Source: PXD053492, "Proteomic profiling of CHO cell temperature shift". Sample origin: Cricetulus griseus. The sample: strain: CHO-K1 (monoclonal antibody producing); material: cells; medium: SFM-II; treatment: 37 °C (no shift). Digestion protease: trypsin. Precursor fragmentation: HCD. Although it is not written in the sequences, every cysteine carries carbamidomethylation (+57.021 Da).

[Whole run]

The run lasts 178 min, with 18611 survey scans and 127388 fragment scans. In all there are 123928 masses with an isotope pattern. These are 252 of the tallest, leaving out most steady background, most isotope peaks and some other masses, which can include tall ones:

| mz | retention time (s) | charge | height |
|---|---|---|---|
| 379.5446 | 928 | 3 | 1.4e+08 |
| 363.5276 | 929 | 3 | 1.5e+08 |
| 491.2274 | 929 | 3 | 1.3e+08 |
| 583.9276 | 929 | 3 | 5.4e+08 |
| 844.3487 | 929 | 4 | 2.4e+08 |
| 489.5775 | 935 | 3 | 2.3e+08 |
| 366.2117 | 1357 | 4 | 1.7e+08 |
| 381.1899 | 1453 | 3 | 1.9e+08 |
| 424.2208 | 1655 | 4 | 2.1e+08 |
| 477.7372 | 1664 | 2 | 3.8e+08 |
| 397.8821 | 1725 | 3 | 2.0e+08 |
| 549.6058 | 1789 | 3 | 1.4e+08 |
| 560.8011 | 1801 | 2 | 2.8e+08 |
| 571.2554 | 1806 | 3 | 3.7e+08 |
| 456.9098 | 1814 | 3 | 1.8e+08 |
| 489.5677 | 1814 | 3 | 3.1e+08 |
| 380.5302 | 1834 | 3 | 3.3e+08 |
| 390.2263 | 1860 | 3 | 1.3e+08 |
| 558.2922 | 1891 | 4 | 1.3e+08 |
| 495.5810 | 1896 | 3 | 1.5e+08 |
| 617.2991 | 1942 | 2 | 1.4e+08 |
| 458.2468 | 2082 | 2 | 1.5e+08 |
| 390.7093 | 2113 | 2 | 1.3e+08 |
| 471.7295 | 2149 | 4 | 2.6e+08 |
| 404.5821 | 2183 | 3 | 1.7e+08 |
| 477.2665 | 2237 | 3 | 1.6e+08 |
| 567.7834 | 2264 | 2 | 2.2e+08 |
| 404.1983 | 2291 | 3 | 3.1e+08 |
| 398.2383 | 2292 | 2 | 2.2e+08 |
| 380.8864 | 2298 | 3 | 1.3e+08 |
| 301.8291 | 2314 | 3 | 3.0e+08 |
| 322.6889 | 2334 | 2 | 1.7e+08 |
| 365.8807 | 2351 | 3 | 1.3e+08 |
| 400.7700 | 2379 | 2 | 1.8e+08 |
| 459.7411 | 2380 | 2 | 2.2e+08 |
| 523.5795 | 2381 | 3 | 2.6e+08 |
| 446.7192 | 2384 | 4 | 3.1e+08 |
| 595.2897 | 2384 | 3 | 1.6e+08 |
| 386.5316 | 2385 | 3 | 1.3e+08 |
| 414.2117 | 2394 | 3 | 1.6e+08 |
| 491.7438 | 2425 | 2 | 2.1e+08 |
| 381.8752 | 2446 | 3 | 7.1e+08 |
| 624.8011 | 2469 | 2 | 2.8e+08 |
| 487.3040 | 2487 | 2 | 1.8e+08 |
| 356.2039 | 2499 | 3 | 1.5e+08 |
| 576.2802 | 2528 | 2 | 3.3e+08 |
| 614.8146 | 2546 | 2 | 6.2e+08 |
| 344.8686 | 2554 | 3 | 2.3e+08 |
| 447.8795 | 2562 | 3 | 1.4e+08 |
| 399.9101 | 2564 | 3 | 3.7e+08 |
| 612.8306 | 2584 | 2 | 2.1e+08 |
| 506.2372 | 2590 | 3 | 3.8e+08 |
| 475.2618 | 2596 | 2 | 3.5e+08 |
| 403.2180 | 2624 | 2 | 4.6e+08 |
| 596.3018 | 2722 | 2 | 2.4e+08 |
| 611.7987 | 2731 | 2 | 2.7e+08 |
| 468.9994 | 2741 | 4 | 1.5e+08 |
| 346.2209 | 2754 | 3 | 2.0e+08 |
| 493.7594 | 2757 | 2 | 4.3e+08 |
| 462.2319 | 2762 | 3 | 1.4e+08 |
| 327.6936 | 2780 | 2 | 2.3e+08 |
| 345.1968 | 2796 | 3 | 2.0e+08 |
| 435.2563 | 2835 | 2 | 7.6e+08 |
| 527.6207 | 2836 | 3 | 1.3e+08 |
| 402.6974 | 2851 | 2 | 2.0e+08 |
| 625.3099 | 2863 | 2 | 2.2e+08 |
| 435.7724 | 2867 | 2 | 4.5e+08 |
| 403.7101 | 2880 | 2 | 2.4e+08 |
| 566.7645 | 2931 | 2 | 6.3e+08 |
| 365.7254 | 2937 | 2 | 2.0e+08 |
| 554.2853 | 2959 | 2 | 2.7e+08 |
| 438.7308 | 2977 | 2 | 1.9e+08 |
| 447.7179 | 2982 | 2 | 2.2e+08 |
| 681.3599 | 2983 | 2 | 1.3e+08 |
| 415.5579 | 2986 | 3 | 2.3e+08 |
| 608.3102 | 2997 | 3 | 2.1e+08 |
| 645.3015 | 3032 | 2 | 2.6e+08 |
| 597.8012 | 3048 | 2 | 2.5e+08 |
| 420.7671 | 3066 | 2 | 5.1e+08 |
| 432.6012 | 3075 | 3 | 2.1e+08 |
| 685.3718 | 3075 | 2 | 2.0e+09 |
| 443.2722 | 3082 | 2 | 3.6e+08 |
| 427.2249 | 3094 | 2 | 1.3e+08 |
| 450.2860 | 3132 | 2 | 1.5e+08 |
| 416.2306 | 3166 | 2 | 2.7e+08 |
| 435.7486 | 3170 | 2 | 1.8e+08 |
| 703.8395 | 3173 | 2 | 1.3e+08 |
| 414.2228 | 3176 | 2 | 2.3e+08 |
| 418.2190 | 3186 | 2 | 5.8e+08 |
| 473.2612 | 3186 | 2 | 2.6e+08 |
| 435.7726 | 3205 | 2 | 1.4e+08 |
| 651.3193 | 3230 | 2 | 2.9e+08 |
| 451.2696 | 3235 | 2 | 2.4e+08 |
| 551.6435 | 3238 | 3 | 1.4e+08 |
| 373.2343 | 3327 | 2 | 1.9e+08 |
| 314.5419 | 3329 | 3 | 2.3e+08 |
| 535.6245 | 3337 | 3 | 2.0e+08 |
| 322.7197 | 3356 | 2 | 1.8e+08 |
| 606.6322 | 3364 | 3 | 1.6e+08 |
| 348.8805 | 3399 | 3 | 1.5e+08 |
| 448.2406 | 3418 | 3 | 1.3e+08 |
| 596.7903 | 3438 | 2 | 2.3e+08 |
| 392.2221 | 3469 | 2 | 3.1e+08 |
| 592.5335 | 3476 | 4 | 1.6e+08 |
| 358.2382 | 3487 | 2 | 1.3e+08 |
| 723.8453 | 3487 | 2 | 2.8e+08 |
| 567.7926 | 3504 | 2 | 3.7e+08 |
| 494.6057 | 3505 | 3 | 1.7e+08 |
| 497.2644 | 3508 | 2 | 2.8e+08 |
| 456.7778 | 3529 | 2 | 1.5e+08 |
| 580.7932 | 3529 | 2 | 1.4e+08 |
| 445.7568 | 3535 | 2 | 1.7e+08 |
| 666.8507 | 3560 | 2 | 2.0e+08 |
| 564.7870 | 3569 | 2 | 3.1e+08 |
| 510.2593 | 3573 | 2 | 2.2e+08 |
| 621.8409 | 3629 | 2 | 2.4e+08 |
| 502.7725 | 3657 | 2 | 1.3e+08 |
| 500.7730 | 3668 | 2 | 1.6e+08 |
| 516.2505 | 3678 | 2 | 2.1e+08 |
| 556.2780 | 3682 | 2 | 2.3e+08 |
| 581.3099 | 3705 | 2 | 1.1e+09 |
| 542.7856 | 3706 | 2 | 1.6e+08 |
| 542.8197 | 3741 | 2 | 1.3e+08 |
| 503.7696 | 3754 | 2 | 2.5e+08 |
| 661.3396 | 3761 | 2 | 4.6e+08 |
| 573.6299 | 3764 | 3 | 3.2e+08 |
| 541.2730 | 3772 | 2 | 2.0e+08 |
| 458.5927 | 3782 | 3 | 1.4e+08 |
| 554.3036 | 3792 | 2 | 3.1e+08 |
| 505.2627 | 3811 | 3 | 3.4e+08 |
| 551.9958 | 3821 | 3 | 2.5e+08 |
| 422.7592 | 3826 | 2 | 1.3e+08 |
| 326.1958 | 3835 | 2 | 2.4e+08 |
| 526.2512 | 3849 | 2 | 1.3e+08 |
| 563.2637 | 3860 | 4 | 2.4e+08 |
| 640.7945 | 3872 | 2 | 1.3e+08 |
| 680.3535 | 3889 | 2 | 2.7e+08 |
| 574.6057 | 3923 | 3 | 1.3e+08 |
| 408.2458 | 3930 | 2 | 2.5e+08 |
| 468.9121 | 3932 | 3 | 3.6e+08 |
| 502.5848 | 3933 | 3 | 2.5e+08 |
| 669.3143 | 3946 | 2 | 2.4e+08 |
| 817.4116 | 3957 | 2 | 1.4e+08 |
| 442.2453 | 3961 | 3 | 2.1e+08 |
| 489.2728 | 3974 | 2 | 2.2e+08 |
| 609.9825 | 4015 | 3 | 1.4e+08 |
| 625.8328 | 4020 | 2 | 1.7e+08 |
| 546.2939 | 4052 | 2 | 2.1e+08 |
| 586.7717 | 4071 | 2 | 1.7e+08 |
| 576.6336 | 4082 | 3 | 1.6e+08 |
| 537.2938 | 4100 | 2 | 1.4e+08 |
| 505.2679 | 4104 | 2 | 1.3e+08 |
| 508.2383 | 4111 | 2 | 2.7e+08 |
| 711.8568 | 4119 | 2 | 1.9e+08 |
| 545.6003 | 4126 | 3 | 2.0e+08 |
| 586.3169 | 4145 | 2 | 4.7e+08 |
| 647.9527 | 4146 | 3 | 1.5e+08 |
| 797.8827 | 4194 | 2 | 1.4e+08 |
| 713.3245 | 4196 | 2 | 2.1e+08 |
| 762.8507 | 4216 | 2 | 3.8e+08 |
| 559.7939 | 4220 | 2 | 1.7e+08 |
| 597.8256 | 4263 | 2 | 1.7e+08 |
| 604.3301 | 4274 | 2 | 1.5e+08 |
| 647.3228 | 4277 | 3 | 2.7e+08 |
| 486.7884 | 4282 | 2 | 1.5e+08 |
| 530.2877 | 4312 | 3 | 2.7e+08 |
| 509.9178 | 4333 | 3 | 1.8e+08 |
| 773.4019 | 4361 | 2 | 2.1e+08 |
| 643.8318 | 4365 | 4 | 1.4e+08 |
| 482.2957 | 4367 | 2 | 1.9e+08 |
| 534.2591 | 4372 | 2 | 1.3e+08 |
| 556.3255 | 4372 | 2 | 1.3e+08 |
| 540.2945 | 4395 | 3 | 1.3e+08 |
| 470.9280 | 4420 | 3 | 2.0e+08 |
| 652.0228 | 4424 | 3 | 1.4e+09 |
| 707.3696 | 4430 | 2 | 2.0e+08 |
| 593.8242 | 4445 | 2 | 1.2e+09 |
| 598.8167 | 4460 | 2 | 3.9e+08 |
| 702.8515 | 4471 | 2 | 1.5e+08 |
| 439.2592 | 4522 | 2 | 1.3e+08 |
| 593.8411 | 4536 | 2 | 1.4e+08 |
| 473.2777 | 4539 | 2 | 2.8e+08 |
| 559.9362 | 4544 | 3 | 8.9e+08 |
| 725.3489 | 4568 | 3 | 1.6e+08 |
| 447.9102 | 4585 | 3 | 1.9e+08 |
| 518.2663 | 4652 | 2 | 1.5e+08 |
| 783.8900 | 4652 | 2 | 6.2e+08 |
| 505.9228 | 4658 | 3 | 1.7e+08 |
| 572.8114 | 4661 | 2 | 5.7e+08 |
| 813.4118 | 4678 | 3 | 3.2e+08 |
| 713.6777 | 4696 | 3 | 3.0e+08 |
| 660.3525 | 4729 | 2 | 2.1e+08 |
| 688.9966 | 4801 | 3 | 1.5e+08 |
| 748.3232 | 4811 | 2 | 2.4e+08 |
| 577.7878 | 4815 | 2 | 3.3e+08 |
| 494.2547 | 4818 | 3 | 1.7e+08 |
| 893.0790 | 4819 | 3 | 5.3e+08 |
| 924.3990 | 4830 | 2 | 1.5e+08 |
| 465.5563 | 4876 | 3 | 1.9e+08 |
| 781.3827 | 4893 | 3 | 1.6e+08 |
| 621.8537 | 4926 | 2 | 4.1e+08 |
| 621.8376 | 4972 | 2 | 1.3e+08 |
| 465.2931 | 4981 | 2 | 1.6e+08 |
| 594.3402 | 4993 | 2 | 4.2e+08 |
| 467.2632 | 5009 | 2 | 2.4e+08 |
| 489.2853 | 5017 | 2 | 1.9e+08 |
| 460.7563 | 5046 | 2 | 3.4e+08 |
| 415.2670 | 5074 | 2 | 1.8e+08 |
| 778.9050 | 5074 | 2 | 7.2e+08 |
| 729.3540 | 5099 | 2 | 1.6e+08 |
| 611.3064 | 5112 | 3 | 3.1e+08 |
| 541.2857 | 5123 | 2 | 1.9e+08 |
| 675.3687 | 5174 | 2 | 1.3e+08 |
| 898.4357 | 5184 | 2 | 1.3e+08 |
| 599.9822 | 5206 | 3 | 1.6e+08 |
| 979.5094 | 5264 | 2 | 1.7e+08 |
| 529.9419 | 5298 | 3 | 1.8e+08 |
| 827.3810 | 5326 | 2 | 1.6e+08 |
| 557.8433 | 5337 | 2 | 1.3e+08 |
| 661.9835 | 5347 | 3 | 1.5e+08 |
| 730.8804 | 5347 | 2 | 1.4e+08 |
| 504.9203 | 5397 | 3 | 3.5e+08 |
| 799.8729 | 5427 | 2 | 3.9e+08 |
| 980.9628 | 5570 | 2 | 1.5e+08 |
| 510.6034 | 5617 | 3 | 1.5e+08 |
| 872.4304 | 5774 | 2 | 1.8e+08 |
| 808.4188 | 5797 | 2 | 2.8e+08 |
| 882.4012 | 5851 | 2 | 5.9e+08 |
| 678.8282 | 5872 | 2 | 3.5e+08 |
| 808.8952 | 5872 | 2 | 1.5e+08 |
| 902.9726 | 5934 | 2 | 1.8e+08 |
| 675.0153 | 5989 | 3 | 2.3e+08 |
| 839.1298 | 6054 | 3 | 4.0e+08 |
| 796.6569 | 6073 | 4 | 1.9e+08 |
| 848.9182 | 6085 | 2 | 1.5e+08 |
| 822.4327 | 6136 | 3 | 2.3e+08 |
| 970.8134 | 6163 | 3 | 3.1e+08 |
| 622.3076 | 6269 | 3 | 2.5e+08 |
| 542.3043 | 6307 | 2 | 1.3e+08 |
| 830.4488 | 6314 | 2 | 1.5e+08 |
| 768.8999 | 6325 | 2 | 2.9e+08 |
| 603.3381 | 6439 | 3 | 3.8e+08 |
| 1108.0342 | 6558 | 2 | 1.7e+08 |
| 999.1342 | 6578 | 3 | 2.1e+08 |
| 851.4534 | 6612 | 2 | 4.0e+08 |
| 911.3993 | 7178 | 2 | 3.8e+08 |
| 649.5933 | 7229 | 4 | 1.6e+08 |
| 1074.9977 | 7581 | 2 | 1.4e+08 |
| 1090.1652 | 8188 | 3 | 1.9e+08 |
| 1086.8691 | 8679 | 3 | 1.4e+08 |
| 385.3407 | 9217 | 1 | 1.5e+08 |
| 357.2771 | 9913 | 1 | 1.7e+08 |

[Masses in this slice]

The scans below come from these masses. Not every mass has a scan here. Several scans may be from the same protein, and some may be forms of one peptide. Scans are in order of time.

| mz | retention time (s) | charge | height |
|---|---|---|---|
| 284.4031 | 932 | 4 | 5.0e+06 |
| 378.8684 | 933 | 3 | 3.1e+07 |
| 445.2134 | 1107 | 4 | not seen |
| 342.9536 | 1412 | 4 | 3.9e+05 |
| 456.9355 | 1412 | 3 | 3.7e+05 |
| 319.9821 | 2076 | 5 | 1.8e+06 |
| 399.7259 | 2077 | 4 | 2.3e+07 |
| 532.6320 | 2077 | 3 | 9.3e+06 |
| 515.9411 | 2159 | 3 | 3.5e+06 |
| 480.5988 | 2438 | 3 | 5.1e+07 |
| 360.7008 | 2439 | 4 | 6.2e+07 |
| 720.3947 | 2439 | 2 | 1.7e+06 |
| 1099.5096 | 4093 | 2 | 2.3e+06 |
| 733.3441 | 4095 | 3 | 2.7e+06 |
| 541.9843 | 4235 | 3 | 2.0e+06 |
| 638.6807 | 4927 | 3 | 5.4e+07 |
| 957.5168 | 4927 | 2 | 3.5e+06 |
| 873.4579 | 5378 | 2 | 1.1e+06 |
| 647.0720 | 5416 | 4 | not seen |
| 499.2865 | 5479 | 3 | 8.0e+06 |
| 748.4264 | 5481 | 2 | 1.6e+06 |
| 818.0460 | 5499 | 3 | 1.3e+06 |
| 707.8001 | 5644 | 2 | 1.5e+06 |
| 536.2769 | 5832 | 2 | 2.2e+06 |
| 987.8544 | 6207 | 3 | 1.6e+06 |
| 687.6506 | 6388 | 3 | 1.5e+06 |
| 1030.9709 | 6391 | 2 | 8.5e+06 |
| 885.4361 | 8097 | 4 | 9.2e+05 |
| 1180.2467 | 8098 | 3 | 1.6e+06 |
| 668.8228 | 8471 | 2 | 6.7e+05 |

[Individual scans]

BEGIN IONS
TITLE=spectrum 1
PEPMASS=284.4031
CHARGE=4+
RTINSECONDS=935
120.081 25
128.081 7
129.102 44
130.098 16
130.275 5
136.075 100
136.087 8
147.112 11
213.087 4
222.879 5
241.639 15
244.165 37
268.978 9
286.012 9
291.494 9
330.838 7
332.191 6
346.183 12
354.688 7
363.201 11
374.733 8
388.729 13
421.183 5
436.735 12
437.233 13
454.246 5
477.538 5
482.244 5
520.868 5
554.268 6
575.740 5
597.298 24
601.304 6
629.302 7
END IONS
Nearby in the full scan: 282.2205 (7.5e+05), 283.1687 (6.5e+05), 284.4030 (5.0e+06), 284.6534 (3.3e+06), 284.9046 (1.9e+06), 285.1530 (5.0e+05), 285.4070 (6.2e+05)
Labelled peaks:
* 147.112 = y(1)
* 244.165 = y(2)
* 241.639 = y(4)^2
* 597.298 = y(5)
* 363.201 = y(6)^2
* 436.735 = y(7)^2
* 291.494 = y(7)^3
* 129.102 = y(1)-H2O
* 354.688 = y(6)-NH3^2
* 120.081 = Imm-F
* 136.075 = Imm-Y
* 437.233 = y(7)^2 isotope
Putative peptide: VYFKDTHPK - 99%

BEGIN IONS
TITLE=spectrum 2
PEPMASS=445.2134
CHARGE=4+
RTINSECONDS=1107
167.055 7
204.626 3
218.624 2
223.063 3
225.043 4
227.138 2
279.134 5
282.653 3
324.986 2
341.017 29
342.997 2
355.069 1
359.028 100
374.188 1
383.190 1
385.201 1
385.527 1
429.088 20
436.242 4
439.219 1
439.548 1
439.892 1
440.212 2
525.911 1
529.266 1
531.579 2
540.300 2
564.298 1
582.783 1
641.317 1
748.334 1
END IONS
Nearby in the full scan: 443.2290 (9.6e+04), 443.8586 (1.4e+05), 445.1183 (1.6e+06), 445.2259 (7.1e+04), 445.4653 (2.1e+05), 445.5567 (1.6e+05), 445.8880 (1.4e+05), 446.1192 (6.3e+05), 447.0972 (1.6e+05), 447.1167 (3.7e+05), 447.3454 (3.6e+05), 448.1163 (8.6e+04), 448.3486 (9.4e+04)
Labelled peaks:
* 641.317 = y(5)
* 582.783 = y(9)^2
* 748.334 = y(12)^2
* 531.579 = y(13)^3
Putative peptide: GKPSEDHCILQHSNR - 90%

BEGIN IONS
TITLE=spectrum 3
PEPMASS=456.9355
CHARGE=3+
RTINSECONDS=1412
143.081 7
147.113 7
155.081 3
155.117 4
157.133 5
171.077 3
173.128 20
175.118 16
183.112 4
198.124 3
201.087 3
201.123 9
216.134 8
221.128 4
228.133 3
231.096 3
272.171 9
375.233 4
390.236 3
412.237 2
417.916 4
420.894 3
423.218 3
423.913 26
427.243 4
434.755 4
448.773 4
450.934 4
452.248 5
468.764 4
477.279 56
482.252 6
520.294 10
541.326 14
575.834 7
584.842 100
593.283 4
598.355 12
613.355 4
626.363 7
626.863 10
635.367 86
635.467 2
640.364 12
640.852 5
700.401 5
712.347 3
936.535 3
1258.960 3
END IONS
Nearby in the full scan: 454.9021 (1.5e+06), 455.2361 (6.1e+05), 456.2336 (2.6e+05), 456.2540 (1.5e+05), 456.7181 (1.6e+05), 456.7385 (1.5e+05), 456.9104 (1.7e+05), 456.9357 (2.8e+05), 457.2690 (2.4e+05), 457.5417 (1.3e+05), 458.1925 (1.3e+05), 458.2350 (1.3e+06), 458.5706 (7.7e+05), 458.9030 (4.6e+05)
Labelled peaks:
* 175.118 = y(1)
* 375.233 = y(3)
* 700.401 = y(6)
* 477.279 = y(8)^2
* 541.326 = y(9)^2
* 584.842 = y(10)^2
* 635.367 = y(11)^2
* 423.913 = y(11)^3
* 201.123 = b(2)
* 936.535 = y(8)-NH3
* 468.764 = y(8)-NH3^2
* 575.834 = y(10)-H2O^2
* 626.363 = y(11)-H2O^2
* 183.112 = b(2)-H2O
* 173.128 = a(2)
* 450.934 = p-H2O^3
* 198.124 = int(SK-H2O)
* 216.134 = int(SK)
* 626.863 = y(11)-H2O^2 isotope
Putative peptide: VTSKPRPVELSR - 99%

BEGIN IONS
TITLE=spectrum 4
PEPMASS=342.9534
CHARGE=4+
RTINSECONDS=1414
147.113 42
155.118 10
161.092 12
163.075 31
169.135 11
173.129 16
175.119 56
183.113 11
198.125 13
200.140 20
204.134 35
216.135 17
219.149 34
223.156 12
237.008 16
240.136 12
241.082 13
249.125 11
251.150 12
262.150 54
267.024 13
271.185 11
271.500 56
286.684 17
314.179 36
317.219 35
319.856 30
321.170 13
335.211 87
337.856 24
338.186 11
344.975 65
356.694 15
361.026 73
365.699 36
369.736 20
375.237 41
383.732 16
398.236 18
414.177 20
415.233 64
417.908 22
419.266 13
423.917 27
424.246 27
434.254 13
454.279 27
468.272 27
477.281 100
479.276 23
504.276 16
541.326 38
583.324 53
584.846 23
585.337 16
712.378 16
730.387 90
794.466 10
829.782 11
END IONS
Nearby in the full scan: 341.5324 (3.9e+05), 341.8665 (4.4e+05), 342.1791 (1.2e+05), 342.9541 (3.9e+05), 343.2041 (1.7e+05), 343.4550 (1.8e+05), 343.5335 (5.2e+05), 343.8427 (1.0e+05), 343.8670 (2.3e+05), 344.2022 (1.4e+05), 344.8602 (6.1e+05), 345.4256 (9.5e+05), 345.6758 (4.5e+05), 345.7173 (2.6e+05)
The same neutral mass as scan 3, at another charge and at about the same time. The peaks in common include that scan's y(1), y(3), y(8)^2, y(9)^2, y(10)^2 and y(11)^3.
Labelled peaks:
* 175.119 = y(1)
* 262.150 = y(2)
* 375.237 = y(3)
* 504.276 = y(4)
* 477.281 = y(8)^2
* 541.326 = y(9)^2
* 584.846 = y(10)^2
* 423.917 = y(11)^3
* 335.211 = b(6)^2
* 383.732 = b(7)^2
* 585.337 = y(5)-H2O
* 468.272 = y(8)-H2O^2
* 183.113 = b(2)-H2O
* 398.236 = b(4)-H2O
* 173.129 = a(2)
Putative peptide: VTSKPRPVELSR - 99%
Probably mixed in: AKVFEHIGK [z=3] - y(1) 147.113, b(2) 200.140, y(2) 204.134, y(3) 317.219, y(4) 454.279, y(5) 583.324, b(6) 712.378, y(6) 730.387

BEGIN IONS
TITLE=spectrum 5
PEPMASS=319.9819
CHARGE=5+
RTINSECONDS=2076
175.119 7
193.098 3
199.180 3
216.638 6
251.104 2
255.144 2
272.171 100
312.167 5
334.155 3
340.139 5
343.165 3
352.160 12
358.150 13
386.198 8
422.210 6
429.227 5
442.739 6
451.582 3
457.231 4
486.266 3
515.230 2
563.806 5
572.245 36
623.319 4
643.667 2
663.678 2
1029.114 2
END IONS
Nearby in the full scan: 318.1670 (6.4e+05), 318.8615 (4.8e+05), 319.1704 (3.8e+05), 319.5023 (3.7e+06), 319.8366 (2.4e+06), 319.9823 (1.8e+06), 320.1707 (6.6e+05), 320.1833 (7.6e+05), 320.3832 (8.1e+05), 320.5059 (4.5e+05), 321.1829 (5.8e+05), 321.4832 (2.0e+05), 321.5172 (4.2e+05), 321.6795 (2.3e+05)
Labelled peaks:
* 175.119 = y(1)
* 216.638 = y(3)^2
* 386.198 = y(6)^2
* 442.739 = y(7)^2
* 563.806 = y(9)^2
* 199.180 = a(2)
Putative peptide: LIDKEIISHDTRR - 90%

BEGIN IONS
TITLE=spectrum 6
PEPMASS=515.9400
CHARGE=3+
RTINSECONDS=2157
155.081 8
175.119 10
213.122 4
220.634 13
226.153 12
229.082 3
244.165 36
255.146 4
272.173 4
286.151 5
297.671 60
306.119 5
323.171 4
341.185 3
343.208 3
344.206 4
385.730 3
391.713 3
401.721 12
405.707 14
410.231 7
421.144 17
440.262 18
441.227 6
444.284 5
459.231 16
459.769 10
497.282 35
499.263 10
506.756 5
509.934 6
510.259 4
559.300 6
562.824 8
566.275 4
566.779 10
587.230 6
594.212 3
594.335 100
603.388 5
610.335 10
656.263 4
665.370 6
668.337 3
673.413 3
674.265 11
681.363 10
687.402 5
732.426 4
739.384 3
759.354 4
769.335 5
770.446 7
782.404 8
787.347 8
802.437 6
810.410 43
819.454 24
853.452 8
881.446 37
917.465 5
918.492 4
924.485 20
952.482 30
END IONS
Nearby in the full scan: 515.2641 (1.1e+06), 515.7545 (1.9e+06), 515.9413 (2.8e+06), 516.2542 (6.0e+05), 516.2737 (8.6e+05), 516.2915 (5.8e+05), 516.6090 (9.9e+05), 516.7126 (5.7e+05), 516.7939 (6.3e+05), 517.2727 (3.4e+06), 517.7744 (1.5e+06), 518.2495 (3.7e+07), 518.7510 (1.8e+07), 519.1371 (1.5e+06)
Labelled peaks:
* 175.119 = y(1)
* 272.173 = y(2)
* 343.208 = y(3)
* 440.262 = y(4)
* 220.634 = y(4)^2
* 497.282 = y(5)
* 594.335 = y(6)
* 297.671 = y(6)^2
* 665.370 = y(7)
* 610.335 = b(6)
* 681.363 = b(7)
* 341.185 = b(7)^2
* 810.410 = b(8)
* 405.707 = b(8)^2
* 881.446 = b(9)
* 441.227 = b(9)^2
* 952.482 = b(10)
* 255.146 = y(2)-NH3
* 566.275 = y(12)-NH3^2
* 853.452 = a(9)
* 924.485 = a(10)
* 509.934 = p-H2O^3
* 155.081 = int(PG)
* 323.171 = int(APGP)
Putative peptide: AAVRPDAEAAPGPAPR - 99%

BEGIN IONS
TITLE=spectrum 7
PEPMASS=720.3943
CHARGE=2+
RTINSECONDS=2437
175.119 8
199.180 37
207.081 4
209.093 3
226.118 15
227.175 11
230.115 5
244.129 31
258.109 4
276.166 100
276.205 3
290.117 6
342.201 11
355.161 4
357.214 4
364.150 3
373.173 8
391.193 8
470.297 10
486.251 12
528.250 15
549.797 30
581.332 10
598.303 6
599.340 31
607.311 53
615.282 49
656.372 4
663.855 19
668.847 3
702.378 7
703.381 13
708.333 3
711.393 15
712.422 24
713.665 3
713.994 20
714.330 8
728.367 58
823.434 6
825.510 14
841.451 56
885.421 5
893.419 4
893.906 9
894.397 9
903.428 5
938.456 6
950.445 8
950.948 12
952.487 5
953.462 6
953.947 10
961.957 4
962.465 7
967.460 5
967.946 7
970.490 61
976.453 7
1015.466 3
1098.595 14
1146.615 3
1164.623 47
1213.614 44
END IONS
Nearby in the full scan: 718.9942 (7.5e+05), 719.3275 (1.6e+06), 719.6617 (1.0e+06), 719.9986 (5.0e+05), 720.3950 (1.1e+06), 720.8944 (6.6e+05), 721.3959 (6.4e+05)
Labelled peaks:
* 175.119 = y(1)
* 276.166 = y(2)
* 391.193 = y(3)
* 528.250 = y(4)
* 615.282 = y(5)
* 728.367 = y(6)
* 841.451 = y(7)
* 970.490 = y(8)
* 1098.595 = y(9)
* 549.797 = y(9)^2
* 1213.614 = y(10)
* 607.311 = y(10)^2
* 663.855 = y(11)^2
* 227.175 = b(2)
* 342.201 = b(3)
* 470.297 = b(4)
* 599.340 = b(5)
* 712.422 = b(6)
* 825.510 = b(7)
* 1164.623 = b(10)
* 823.434 = y(7)-H2O
* 952.487 = y(8)-H2O
* 953.462 = y(8)-NH3
* 598.303 = y(10)-H2O^2
* 581.332 = b(5)-H2O
* 1146.615 = b(10)-H2O
* 199.180 = a(2)
* 711.393 = p-H2O^2
* 244.129 = int(DK)
* 355.161 = int(DKE-H2O)
* 357.214 = int(IDK)
* 373.173 = int(DKE)
* 486.251 = int(IDKE)
Putative peptide: LIDKEIISHDTR - 99%

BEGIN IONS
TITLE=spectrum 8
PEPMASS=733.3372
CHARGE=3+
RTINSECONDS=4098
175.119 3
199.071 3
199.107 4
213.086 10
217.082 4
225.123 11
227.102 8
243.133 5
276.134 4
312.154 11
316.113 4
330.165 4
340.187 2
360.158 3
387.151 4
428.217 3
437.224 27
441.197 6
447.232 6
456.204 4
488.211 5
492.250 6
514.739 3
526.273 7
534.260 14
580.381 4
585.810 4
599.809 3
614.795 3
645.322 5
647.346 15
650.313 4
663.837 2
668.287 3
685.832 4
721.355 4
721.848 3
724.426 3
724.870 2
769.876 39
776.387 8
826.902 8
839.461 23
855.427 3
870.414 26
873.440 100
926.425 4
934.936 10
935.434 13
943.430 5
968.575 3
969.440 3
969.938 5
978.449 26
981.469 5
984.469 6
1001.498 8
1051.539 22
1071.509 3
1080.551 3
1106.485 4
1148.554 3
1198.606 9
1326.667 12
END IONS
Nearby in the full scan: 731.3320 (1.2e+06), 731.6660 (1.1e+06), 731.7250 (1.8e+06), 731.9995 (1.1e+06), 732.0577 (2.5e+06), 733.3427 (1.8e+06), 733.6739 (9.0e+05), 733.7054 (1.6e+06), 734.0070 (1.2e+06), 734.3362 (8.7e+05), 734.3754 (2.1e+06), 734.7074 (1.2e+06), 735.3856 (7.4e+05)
Labelled peaks:
* 175.119 = y(1)
* 645.322 = y(5)
* 514.739 = y(9)^2
* 614.795 = y(11)^2
* 650.313 = y(12)^2
* 685.832 = y(13)^2
* 721.355 = y(14)^2
* 769.876 = y(15)^2
* 826.902 = y(16)^2
* 870.414 = y(17)^2
* 934.936 = y(18)^2
* 978.449 = y(19)^2
* 243.133 = b(2)
* 330.165 = b(3)
* 926.425 = y(18)-NH3^2
* 969.440 = y(19)-H2O^2
* 969.938 = y(19)-NH3^2
* 225.123 = b(2)-H2O
* 312.154 = b(3)-H2O
* 441.197 = b(4)-H2O
* 935.434 = y(18)^2 isotope
Putative peptide: (ac)-SISESNPAAASLPNGDCGRPR - 90%
Probably mixed in: VGVKPVGSDPDFQPELSGAGSR [z=3] - y(5) 447.232, y(6) 534.260, b(6) 580.381, y(7) 647.346, y(8) 776.387, b(9) 839.461, y(9) 873.440, y(10) 1001.498, b(11) 1051.539, b(12) 1198.606, b(13) 1326.667

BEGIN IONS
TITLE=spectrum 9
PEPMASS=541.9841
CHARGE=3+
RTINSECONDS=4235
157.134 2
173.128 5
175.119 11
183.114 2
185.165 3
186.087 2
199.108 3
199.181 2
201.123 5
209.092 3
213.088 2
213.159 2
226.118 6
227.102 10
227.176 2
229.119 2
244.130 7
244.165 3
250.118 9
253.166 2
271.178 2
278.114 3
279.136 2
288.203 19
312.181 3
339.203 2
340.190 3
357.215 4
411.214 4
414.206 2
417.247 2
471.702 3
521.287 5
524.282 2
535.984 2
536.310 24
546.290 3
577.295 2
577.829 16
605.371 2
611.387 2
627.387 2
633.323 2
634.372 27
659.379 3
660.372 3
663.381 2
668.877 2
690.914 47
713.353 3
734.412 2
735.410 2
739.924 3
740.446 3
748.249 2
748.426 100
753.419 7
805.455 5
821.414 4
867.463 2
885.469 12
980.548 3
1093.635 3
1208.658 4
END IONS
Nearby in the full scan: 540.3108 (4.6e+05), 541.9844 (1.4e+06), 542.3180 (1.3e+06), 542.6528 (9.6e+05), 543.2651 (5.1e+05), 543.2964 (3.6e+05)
Labelled peaks:
* 175.119 = y(1)
* 288.203 = y(2)
* 417.247 = y(3)
* 546.290 = y(4)
* 659.379 = y(5)
* 885.469 = y(7)
* 521.287 = y(8)^2
* 577.829 = y(9)^2
* 634.372 = y(10)^2
* 690.914 = y(11)^2
* 748.426 = y(12)^2
* 244.130 = b(2)
* 357.215 = b(3)
* 668.877 = b(11)^2
* 271.178 = y(2)-NH3
* 867.463 = y(7)-H2O
* 226.118 = b(2)-H2O
* 227.102 = b(2)-NH3
* 339.203 = b(3)-H2O
* 340.190 = b(3)-NH3
* 660.372 = b(11)-NH3^2
* 535.984 = p-H2O^3
* 536.310 = p-NH3^3
* 199.181 = int(IL-CO)
* 201.123 = int(DI-CO)
* 227.176 = int(IL)
* 229.119 = int(DI)
Putative peptide: KDILLRPELEELR - 99%

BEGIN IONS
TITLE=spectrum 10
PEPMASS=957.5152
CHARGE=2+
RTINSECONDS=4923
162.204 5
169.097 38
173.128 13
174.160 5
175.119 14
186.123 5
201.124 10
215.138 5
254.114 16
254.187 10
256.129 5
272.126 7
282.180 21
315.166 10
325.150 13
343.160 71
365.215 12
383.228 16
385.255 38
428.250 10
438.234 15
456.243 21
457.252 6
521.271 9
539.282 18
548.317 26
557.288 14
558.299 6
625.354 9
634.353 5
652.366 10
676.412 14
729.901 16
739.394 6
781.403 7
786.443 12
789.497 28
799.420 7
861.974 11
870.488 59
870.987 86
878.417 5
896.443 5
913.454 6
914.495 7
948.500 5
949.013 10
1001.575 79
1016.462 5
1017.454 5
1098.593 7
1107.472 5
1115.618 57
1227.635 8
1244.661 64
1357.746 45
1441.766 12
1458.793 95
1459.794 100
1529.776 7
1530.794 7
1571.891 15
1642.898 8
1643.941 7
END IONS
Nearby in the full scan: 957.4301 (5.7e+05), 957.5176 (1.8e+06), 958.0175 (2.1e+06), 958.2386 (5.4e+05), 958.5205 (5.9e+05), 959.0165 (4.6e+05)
Labelled peaks:
* 175.119 = y(1)
* 385.255 = y(3)
* 548.317 = y(4)
* 676.412 = y(5)
* 789.497 = y(6)
* 1001.575 = y(8)
* 1115.618 = y(9)
* 1244.661 = y(10)
* 1357.746 = y(11)
* 1458.793 = y(12)
* 729.901 = y(12)^2
* 1571.891 = y(13)
* 786.443 = y(13)^2
* 1642.898 = y(14)
* 870.488 = y(15)^2
* 272.126 = b(3)
* 343.160 = b(4)
* 456.243 = b(5)
* 557.288 = b(6)
* 799.420 = b(8)
* 913.454 = b(9)
* 1529.776 = b(14)
* 1098.593 = y(9)-NH3
* 1227.635 = y(10)-NH3
* 1441.766 = y(12)-NH3
* 861.974 = y(15)-NH3^2
* 254.114 = b(3)-H2O
* 325.150 = b(4)-H2O
* 438.234 = b(5)-H2O
* 539.282 = b(6)-H2O
* 652.366 = b(7)-H2O
* 781.403 = b(8)-H2O
* 896.443 = b(9)-NH3
* 315.166 = a(4)
* 428.250 = a(5)
* 949.013 = p-NH3^2
* 169.097 = int(PA)
* 215.138 = int(IT)
* 256.129 = int(SPA)
* 282.180 = int(PAI)
* 383.228 = int(PAIT)
* 625.354 = int(PAITLE)
* 870.987 = y(15)^2 isotope
* 1459.794 = y(12) isotope
Putative peptide: SSPAITLENPDIKYPLR - 99%

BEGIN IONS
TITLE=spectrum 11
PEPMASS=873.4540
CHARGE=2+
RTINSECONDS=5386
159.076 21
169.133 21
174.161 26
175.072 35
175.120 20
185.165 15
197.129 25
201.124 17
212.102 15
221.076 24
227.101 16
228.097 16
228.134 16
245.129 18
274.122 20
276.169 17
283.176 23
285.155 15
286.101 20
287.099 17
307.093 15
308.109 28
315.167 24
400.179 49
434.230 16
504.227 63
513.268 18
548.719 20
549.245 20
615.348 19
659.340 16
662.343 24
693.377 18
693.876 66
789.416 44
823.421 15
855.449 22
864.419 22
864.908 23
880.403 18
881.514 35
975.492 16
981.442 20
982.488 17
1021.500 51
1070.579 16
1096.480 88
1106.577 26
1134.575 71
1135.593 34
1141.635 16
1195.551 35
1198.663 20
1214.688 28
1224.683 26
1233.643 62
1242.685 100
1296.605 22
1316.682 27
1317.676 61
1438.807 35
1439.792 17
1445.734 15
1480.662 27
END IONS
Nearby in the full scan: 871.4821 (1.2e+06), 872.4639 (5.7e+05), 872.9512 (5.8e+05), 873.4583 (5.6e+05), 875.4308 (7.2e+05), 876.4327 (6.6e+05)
Labelled peaks:
* 221.076 = y(2)
* 308.109 = y(3)
* 504.227 = y(5)
* 1021.500 = y(9)
* 1134.575 = y(10)
* 1233.643 = y(11)
* 400.179 = b(4)
* 513.268 = b(5)
* 881.514 = b(8)
* 1141.635 = b(10)
* 1242.685 = b(11)
* 1438.807 = b(13)
* 1224.683 = b(11)-H2O
* 201.124 = a(2)
* 1214.688 = a(11)
* 285.155 = int(GNL)
* 287.099 = int(DGN)
Putative peptide: IDGNLVIRPYTPVSSD - 99%

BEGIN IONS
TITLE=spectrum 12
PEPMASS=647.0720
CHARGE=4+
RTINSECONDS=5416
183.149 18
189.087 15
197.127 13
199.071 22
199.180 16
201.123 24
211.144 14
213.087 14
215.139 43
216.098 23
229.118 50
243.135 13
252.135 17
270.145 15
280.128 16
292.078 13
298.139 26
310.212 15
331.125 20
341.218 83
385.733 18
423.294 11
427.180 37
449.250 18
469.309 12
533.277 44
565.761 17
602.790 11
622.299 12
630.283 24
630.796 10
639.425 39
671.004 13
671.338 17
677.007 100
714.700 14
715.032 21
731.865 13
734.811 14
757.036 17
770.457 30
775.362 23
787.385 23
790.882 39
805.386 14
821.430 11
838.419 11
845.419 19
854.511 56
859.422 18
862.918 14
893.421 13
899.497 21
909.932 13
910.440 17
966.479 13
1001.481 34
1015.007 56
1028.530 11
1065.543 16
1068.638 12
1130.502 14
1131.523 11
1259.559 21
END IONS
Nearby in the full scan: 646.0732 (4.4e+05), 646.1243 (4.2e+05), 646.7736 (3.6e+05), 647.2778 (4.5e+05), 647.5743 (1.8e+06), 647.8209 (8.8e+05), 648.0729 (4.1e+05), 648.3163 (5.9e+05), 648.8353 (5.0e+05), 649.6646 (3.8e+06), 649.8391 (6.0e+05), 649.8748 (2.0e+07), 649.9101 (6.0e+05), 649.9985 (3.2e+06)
Labelled peaks:
* 1130.502 = y(11)
* 565.761 = y(11)^2
* 216.098 = b(2)
* 331.125 = b(3)
* 622.299 = b(11)^2
* 845.419 = b(15)^2
* 757.036 = b(20)^3
* 199.071 = b(2)-NH3
Putative peptide: SQDPDKLSKEDVLSFIQSHNPGGS - 90%
Probably mixed in: ESVELPLTHPEYYEEMGIKPPK [z=4] - y(3) 341.218, y(4) 469.309, y(7) 770.457, y(8) 899.497

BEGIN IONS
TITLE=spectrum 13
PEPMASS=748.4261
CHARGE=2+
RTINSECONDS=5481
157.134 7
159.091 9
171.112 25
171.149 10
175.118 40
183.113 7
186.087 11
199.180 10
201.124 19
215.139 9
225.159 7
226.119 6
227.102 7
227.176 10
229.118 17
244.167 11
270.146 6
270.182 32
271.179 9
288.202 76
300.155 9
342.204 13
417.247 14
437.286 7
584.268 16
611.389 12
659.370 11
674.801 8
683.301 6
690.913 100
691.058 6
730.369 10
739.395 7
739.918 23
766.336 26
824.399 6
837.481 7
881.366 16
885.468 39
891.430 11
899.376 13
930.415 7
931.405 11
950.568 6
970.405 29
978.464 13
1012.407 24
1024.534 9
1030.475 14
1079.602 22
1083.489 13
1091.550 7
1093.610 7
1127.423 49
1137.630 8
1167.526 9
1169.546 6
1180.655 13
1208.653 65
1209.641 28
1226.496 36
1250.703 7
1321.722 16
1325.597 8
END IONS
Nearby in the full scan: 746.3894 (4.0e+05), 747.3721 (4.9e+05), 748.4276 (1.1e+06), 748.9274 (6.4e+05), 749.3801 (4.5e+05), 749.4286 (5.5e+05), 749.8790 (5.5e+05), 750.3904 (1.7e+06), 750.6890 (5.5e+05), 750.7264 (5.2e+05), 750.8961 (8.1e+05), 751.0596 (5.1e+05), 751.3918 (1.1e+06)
Compared with scan 9, the neutral mass is about 128.09 Da lighter. Recurring here: that scan's y(1), y(2), y(3), y(5), y(7) and y(11)^2. Moved by the same mass: scan 9's b(3) to 229.118 (b(2) here).
Labelled peaks:
* 175.118 = y(1)
* 288.202 = y(2)
* 417.247 = y(3)
* 659.370 = y(5)
* 885.468 = y(7)
* 690.913 = y(11)^2
* 229.118 = b(2)
* 342.204 = b(3)
* 611.389 = b(5)
* 837.481 = b(7)
* 950.568 = b(8)
* 1079.602 = b(9)
* 1208.653 = b(10)
* 1321.722 = b(11)
* 271.179 = y(2)-NH3
* 1024.534 = y(8)-NH3
* 1137.630 = y(9)-NH3
* 1250.703 = y(10)-NH3
* 201.124 = a(2)
* 1180.655 = a(10)
* 739.918 = p-NH3^2
* 199.180 = int(IL-CO)
* 227.102 = int(PE)
* 227.176 = int(IL)
Putative peptide: DILLRPELEELR - 99%
Probably mixed in: GLVVDMDGFEEER [z=2] - b(2) 171.112, b(3) 270.182, y(6) 766.336, y(7) 881.366, y(8) 1012.407, y(9) 1127.423, y(10) 1226.496

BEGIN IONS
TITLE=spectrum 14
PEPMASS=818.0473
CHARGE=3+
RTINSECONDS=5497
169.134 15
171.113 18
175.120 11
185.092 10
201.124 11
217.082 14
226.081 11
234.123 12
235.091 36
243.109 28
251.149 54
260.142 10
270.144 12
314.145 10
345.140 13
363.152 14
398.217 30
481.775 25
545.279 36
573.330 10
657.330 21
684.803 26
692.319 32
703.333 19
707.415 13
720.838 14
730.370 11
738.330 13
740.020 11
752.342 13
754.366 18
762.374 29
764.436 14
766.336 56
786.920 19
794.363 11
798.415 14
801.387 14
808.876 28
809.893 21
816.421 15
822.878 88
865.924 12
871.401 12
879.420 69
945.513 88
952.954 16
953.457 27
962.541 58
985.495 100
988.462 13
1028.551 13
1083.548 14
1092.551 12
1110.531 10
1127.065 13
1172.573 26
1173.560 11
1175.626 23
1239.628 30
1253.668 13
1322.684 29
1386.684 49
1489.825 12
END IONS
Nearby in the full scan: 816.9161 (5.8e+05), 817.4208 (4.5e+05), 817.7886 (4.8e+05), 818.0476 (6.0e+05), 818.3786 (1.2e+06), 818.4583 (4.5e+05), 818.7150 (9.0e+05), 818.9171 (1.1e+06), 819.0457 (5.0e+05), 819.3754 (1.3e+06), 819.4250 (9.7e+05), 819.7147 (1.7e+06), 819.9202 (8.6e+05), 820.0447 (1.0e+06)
Labelled peaks:
* 235.091 = y(2)
* 363.152 = y(3)
* 794.363 = y(20)^3
* 171.113 = b(2)
* 545.279 = b(5)
* 871.401 = b(8)
* 684.803 = b(12)^2
* 766.336 = b(13)^2
* 822.878 = b(14)^2
* 879.420 = b(15)^2
* 952.954 = b(16)^2
* 988.462 = b(17)^2
* 217.082 = y(2)-H2O
* 345.140 = y(3)-H2O
* 314.145 = int(ANQ)
* 953.457 = b(16)^2 isotope
Putative peptide: AVMKDPNDHTVCYLLFANQSE - 99%

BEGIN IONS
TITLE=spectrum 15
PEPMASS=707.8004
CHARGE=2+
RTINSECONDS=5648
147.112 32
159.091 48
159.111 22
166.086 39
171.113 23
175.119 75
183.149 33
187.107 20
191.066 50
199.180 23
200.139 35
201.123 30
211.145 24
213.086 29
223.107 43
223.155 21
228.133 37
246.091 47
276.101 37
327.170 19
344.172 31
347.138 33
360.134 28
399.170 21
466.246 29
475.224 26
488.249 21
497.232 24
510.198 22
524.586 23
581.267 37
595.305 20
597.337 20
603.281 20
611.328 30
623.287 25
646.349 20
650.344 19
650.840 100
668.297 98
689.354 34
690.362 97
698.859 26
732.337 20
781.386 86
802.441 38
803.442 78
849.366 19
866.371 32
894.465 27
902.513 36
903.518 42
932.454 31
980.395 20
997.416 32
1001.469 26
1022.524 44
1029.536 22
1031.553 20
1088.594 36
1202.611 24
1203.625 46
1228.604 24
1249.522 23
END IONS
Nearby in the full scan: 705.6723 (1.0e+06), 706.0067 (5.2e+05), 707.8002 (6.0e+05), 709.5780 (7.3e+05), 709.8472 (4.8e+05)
Labelled peaks:
* 191.066 = y(2)
* 347.138 = b(3)
* 510.198 = b(4)
* 623.287 = b(5)
* 866.371 = b(7)
* 997.416 = b(8)
* 980.395 = b(8)-NH3
Putative peptide: MSQYLENMNIGD - 85%

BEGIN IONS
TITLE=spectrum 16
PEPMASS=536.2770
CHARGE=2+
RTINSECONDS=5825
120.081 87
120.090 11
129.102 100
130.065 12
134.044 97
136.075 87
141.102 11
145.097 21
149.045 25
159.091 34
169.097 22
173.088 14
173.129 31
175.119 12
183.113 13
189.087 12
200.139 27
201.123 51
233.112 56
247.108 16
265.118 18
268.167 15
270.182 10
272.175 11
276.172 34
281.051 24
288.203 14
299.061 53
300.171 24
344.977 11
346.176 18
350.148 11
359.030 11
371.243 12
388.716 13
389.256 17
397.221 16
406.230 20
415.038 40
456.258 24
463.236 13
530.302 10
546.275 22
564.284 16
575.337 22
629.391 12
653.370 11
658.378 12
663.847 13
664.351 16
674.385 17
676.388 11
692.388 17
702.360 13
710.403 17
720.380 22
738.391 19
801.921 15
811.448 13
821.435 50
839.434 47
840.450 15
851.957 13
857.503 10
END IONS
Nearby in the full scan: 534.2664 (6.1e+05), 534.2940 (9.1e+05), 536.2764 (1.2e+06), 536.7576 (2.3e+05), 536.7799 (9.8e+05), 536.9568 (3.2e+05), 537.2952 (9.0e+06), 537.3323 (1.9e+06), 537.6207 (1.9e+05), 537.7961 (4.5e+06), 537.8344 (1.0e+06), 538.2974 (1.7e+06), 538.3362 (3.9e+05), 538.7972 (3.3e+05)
Labelled peaks:
* 134.044 = y(1)
* 233.112 = y(2)
* 276.172 = b(2)
* 389.256 = b(3)
* 575.337 = b(4)
* 738.391 = b(5)
* 839.434 = b(6)
* 371.243 = b(3)-H2O
* 720.380 = b(5)-H2O
* 821.435 = b(6)-H2O
* 710.403 = a(5)
* 811.448 = a(6)
* 463.236 = int(LWY)
* 564.284 = int(LWYT)
* 120.081 = Imm-F
* 136.075 = Imm-Y
* 159.091 = Imm-W
Putative peptide: FKLWYTVD - 99%

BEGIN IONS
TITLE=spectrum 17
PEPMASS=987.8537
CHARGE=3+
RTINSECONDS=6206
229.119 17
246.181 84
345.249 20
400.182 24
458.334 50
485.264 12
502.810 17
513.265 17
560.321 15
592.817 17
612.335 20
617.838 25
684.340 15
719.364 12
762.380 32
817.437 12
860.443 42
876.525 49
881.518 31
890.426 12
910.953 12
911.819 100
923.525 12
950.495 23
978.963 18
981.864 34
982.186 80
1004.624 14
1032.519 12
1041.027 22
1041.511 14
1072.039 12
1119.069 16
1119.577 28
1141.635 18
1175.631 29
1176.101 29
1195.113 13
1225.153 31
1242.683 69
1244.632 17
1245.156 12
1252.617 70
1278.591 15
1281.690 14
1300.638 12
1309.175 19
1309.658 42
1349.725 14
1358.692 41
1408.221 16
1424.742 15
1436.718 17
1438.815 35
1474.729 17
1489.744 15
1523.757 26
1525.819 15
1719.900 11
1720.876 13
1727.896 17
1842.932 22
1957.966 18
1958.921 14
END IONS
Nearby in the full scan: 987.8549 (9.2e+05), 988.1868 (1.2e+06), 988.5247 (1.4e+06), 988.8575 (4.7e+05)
Against scan 11, the neutral mass is about 1215.65 Da heavier. Recurring here: that scan's b(4), b(5), b(8), b(10), b(11) and b(13). Shifted by that mass: that scan's y(2) to 1436.718 (y(13) here), y(3) to 1523.757 (y(14) here), y(5) to 1719.900 (y(16) here).
Labelled peaks:
* 246.181 = y(2)
* 345.249 = y(3)
* 458.334 = y(4)
* 876.525 = y(8)
* 1004.624 = y(9)
* 502.810 = y(9)^2
* 560.321 = y(10)^2
* 617.838 = y(11)^2
* 1436.718 = y(13)
* 1523.757 = y(14)
* 762.380 = y(14)^2
* 1719.900 = y(16)
* 860.443 = y(16)^2
* 910.953 = y(17)^2
* 1041.027 = y(19)^2
* 1119.069 = y(20)^2
* 1175.631 = y(21)^2
* 1225.153 = y(22)^2
* 1281.690 = y(23)^2
* 911.819 = y(25)^3
* 1424.742 = y(26)^2
* 229.119 = b(2)
* 400.182 = b(4)
* 513.265 = b(5)
* 612.335 = b(6)
* 881.518 = b(8)
* 1141.635 = b(10)
* 1242.683 = b(11)
* 1438.815 = b(13)
* 1525.819 = b(14)
* 1727.896 = b(16)
* 1842.932 = b(17)
* 1957.966 = b(18)
* 1072.039 = b(20)^2
* 1195.113 = b(22)^2
* 1252.617 = b(23)^2
* 1309.175 = b(24)^2
* 1358.692 = b(25)^2
* 1408.221 = b(26)^2
* 1032.519 = y(19)-NH3^2
* 1300.638 = b(24)-NH3^2
* 981.864 = p-H2O^3
* 982.186 = p-NH3^3
* 1119.577 = y(20)^2 isotope
Putative peptide: IDGNLVIRPYTPVSSDDDKGFVDLVVK - 99%

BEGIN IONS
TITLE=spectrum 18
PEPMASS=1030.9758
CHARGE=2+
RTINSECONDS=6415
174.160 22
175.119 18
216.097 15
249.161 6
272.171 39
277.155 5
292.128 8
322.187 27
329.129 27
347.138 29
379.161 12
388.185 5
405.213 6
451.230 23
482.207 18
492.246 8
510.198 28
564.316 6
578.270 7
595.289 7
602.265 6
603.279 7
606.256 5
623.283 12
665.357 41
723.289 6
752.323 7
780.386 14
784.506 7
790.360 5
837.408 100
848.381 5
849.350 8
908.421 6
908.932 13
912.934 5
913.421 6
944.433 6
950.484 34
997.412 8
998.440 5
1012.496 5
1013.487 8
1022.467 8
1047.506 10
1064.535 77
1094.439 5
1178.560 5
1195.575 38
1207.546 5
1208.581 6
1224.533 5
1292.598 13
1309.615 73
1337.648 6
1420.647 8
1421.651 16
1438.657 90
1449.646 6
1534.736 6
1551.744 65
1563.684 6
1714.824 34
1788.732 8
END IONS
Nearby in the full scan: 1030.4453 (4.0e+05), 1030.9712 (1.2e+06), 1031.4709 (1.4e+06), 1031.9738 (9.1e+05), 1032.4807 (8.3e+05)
Against scan 15, the neutral mass is about 646.35 Da heavier. Shared peaks include that scan's b(3), b(4), b(5) and b(8). Moved by the same mass: that scan's y(2) to 837.408 (y(7) here).
Labelled peaks:
* 175.119 = y(1)
* 322.187 = y(2)
* 451.230 = y(3)
* 564.316 = y(4)
* 665.357 = y(5)
* 780.386 = y(6)
* 837.408 = y(7)
* 950.484 = y(8)
* 1064.535 = y(9)
* 1195.575 = y(10)
* 1309.615 = y(11)
* 1438.657 = y(12)
* 1551.744 = y(13)
* 1714.824 = y(14)
* 347.138 = b(3)
* 510.198 = b(4)
* 623.283 = b(5)
* 752.323 = b(6)
* 997.412 = b(8)
* 1224.533 = b(10)
* 1047.506 = y(9)-NH3
* 1178.560 = y(10)-NH3
* 1292.598 = y(11)-NH3
* 1420.647 = y(12)-H2O
* 912.934 = y(15)-H2O^2
* 913.421 = y(15)-NH3^2
* 329.129 = b(3)-H2O
* 606.256 = b(5)-NH3
* 849.350 = b(7)-NH3
* 1094.439 = b(9)-NH3
* 482.207 = a(4)
* 595.289 = a(5)
* 1022.467 = p-NH3^2
* 216.097 = int(SQ)
* 249.161 = int(YL-CO)
* 277.155 = int(YL)
* 292.128 = int(QY)
* 379.161 = int(SQY)
* 405.213 = int(QYL)
* 492.246 = int(SQYL)
Putative peptide: MSQYLENMNIGDTIEFR - 99%

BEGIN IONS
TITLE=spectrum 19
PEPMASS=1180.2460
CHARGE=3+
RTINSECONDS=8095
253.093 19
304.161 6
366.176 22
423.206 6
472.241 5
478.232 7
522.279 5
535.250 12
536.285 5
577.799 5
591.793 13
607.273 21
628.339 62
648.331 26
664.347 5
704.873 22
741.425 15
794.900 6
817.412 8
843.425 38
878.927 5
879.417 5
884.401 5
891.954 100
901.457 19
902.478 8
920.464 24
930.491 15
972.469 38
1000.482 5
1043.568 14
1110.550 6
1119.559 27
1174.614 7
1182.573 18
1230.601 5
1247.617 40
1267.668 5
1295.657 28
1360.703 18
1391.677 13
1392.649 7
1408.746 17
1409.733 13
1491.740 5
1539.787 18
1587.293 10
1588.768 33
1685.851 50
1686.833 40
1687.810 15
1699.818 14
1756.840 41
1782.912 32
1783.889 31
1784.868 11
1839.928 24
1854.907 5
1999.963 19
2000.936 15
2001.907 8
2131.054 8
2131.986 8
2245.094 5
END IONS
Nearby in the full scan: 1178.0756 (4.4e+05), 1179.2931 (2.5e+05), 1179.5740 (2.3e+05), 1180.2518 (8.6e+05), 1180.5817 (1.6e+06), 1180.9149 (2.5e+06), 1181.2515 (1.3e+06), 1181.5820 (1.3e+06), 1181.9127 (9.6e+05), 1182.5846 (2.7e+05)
Labelled peaks:
* 304.161 = y(2)
* 628.339 = y(5)
* 741.425 = y(6)
* 901.457 = y(7)
* 1119.559 = y(9)
* 1247.617 = y(10)
* 1360.703 = y(11)
* 1491.740 = y(12)
* 794.900 = y(13)^2
* 1685.851 = y(14)
* 843.425 = y(14)^2
* 1782.912 = y(15)
* 891.954 = y(15)^2
* 1839.928 = y(16)
* 920.464 = y(16)^2
* 1999.963 = y(17)
* 1000.482 = y(17)^2
* 1587.293 = y(28)^2
* 253.093 = b(2)
* 366.176 = b(3)
* 535.250 = b(10)^2
* 1182.573 = b(11)
* 591.793 = b(11)^2
* 1295.657 = b(12)
* 648.331 = b(12)^2
* 1408.746 = b(13)
* 704.873 = b(13)^2
* 1539.787 = b(14)
* 1699.818 = b(15)
* 1756.840 = b(16)
* 878.927 = b(16)^2
* 478.232 = y(8)-NH3^2
* 1230.601 = y(10)-NH3
* 1267.668 = a(12)
* 423.206 = int(PPPM)
* 536.285 = int(PPPMI)
* 607.273 = int(PPPGEE)
* 664.347 = int(PPPMIQ)
Putative peptide: DHLPPPGEEPLILMCGPPPMIQFACLPNLER - 99%

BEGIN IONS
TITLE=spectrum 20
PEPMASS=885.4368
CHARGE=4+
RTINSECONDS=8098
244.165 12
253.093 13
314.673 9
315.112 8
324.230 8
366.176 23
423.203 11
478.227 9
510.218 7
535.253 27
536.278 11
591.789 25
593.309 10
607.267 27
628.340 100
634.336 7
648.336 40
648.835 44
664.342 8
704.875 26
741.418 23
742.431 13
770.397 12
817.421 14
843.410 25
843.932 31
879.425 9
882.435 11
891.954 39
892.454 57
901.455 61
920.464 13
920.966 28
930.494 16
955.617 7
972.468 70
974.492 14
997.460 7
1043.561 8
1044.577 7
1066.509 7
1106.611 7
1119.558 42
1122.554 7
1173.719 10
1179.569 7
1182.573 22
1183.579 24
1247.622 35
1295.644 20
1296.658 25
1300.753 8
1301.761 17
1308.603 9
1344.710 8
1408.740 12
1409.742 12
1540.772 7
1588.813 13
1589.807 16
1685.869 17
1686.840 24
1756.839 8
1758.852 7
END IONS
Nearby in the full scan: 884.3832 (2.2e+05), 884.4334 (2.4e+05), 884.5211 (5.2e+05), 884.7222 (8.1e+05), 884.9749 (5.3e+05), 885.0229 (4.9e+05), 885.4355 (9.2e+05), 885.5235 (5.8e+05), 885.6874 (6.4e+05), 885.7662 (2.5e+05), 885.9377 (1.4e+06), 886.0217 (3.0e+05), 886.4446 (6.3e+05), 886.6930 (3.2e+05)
Same neutral mass as scan 19, at another charge and at about the same time. Shared peaks include scan 19's y(5), y(6), y(7), y(9), y(10), y(14), y(15)^2 and y(16)^2.
Labelled peaks:
* 628.340 = y(5)
* 314.673 = y(5)^2
* 741.418 = y(6)
* 901.455 = y(7)
* 1119.558 = y(9)
* 1247.622 = y(10)
* 1588.813 = y(13)
* 1685.869 = y(14)
* 891.954 = y(15)^2
* 920.464 = y(16)^2
* 1122.554 = y(19)^2
* 253.093 = b(2)
* 366.176 = b(3)
* 843.410 = b(8)
* 535.253 = b(10)^2
* 1182.573 = b(11)
* 591.789 = b(11)^2
* 1295.644 = b(12)
* 648.336 = b(12)^2
* 1408.740 = b(13)
* 704.875 = b(13)^2
* 770.397 = b(14)^2
* 1756.839 = b(16)
* 315.112 = int(CGP)
* 324.230 = int(PLI)
* 423.203 = int(PPPM)
* 478.227 = int(PPPGE)
* 510.218 = int(PPGEE)
* 607.267 = int(PPPGEE)
* 648.835 = b(12)^2 isotope
* 892.454 = y(15)^2 isotope
* 920.966 = y(16)^2 isotope
* 1183.579 = b(11) isotope
* 1296.658 = b(12) isotope
* 1409.742 = b(13) isotope
* 1589.807 = y(13) isotope
Putative peptide: DHLPPPGEEPLILMCGPPPMIQFACLPNLER - 99%

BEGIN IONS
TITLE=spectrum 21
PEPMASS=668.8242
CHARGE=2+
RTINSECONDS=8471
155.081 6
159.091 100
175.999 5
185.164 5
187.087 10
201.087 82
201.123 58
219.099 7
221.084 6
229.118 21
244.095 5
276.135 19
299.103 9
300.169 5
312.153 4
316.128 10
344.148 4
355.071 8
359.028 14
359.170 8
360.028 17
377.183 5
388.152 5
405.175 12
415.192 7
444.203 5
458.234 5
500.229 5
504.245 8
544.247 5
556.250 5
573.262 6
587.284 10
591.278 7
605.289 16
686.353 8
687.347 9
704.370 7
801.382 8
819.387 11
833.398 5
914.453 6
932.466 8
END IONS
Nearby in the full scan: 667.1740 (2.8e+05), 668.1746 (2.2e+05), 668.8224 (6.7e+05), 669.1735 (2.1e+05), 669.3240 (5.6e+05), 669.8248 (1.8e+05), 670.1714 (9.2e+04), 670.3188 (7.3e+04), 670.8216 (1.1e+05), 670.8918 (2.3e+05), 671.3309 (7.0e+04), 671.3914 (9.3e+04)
Labelled peaks:
* 819.387 = y(6)
* 276.135 = b(2)
* 405.175 = b(3)
* 932.466 = b(7)
* 801.382 = y(6)-H2O
* 388.152 = b(3)-NH3
* 914.453 = b(7)-H2O
* 377.183 = a(3)
Putative peptide: M(ox)KELREEEEK - 90%

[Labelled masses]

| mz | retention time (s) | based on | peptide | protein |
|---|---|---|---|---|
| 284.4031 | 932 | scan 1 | VYFKDTHPK | NADH-cytochrome b5 reductase (A0A061IGK9) |
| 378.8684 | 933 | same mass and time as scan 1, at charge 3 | VYFKDTHPK | NADH-cytochrome b5 reductase (A0A061IGK9) |
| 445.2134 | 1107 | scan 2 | GKPSEDHCILQHSNR | Abitram |
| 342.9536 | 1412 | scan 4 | VTSKPRPVELSR | Slx9 |
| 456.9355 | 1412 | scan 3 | VTSKPRPVELSR | Slx9 |
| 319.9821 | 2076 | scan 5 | LIDKEIISHDTRR | NADH-cytochrome b5 reductase (A0A061IGK9) |
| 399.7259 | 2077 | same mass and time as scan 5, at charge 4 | LIDKEIISHDTRR | NADH-cytochrome b5 reductase (A0A061IGK9) |
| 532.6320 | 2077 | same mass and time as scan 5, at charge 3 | LIDKEIISHDTRR | NADH-cytochrome b5 reductase (A0A061IGK9) |
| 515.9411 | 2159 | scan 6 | AAVRPDAEAAPGPAPR | Slx9 |
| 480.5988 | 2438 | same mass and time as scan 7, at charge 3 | LIDKEIISHDTR | NADH-cytochrome b5 reductase (A0A061IGK9) |
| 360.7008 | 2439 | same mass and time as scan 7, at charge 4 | LIDKEIISHDTR | NADH-cytochrome b5 reductase (A0A061IGK9) |
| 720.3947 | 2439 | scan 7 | LIDKEIISHDTR | NADH-cytochrome b5 reductase (A0A061IGK9) |
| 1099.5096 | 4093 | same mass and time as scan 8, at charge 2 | (ac)-SISESNPAAASLPNGDCGRPR | ADSS |
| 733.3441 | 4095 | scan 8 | (ac)-SISESNPAAASLPNGDCGRPR | ADSS |
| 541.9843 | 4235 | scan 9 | KDILLRPELEELR | NADH-cytochrome b5 reductase (A0A061IGK9) |
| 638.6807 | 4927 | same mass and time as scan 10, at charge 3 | SSPAITLENPDIKYPLR | NADH-cytochrome b5 reductase (A0A061IGK9) |
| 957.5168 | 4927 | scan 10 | SSPAITLENPDIKYPLR | NADH-cytochrome b5 reductase (A0A061IGK9) |
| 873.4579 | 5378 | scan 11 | IDGNLVIRPYTPVSSD | NADH-cytochrome b5 reductase (A0A061IGK9) |
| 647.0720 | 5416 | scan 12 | SQDPDKLSKEDVLSFIQSHNPGGS | Cmtr1 |
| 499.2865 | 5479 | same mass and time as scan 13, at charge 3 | DILLRPELEELR | NADH-cytochrome b5 reductase (A0A061IGK9) |
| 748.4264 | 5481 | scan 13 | DILLRPELEELR | NADH-cytochrome b5 reductase (A0A061IGK9) |
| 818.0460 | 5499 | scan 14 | AVMKDPNDHTVCYLLFANQSE | NADH-cytochrome b5 reductase (A0A061IGK9) |
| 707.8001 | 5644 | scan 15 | MSQYLENMNIGD | NADH-cytochrome b5 reductase (A0A061IGK9) |
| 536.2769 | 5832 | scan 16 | FKLWYTVD | NADH-cytochrome b5 reductase (A0A061IGK9) |
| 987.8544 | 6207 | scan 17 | IDGNLVIRPYTPVSSDDDKGFVDLVVK | NADH-cytochrome b5 reductase (A0A061IGK9) |
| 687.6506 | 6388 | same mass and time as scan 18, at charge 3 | MSQYLENMNIGDTIEFR | NADH-cytochrome b5 reductase (A0A061IGK9) |
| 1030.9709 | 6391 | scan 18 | MSQYLENMNIGDTIEFR | NADH-cytochrome b5 reductase (A0A061IGK9) |
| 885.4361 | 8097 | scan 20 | DHLPPPGEEPLILMCGPPPMIQFACLPNLER | NADH-cytochrome b5 reductase (A0A061IGK9) |
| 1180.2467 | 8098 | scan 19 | DHLPPPGEEPLILMCGPPPMIQFACLPNLER | NADH-cytochrome b5 reductase (A0A061IGK9) |
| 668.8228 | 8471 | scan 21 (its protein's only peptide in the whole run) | M(ox)KELREEEEK | Zmat2 (rests on one peptide) |

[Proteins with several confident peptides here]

- Scans 1, 5, 7, 9, 10, 11, 13, 14, 15, 16, 17, 18, 19 and 20: 13 peptides of NADH-cytochrome b5 reductase (H671_2g7251, A0A061IGK9). These scans cover residues 64-93, 119-154, 161-177, 227-260, 267-274 and 294-324 of its 335 residues.
- Scans 3, 4 and 6: 2 peptides of Protein FAM207A isoform X2 (Slx9, A0A8C2MAX8). These scans cover residues 14-29 and 157-168 of its 218 residues.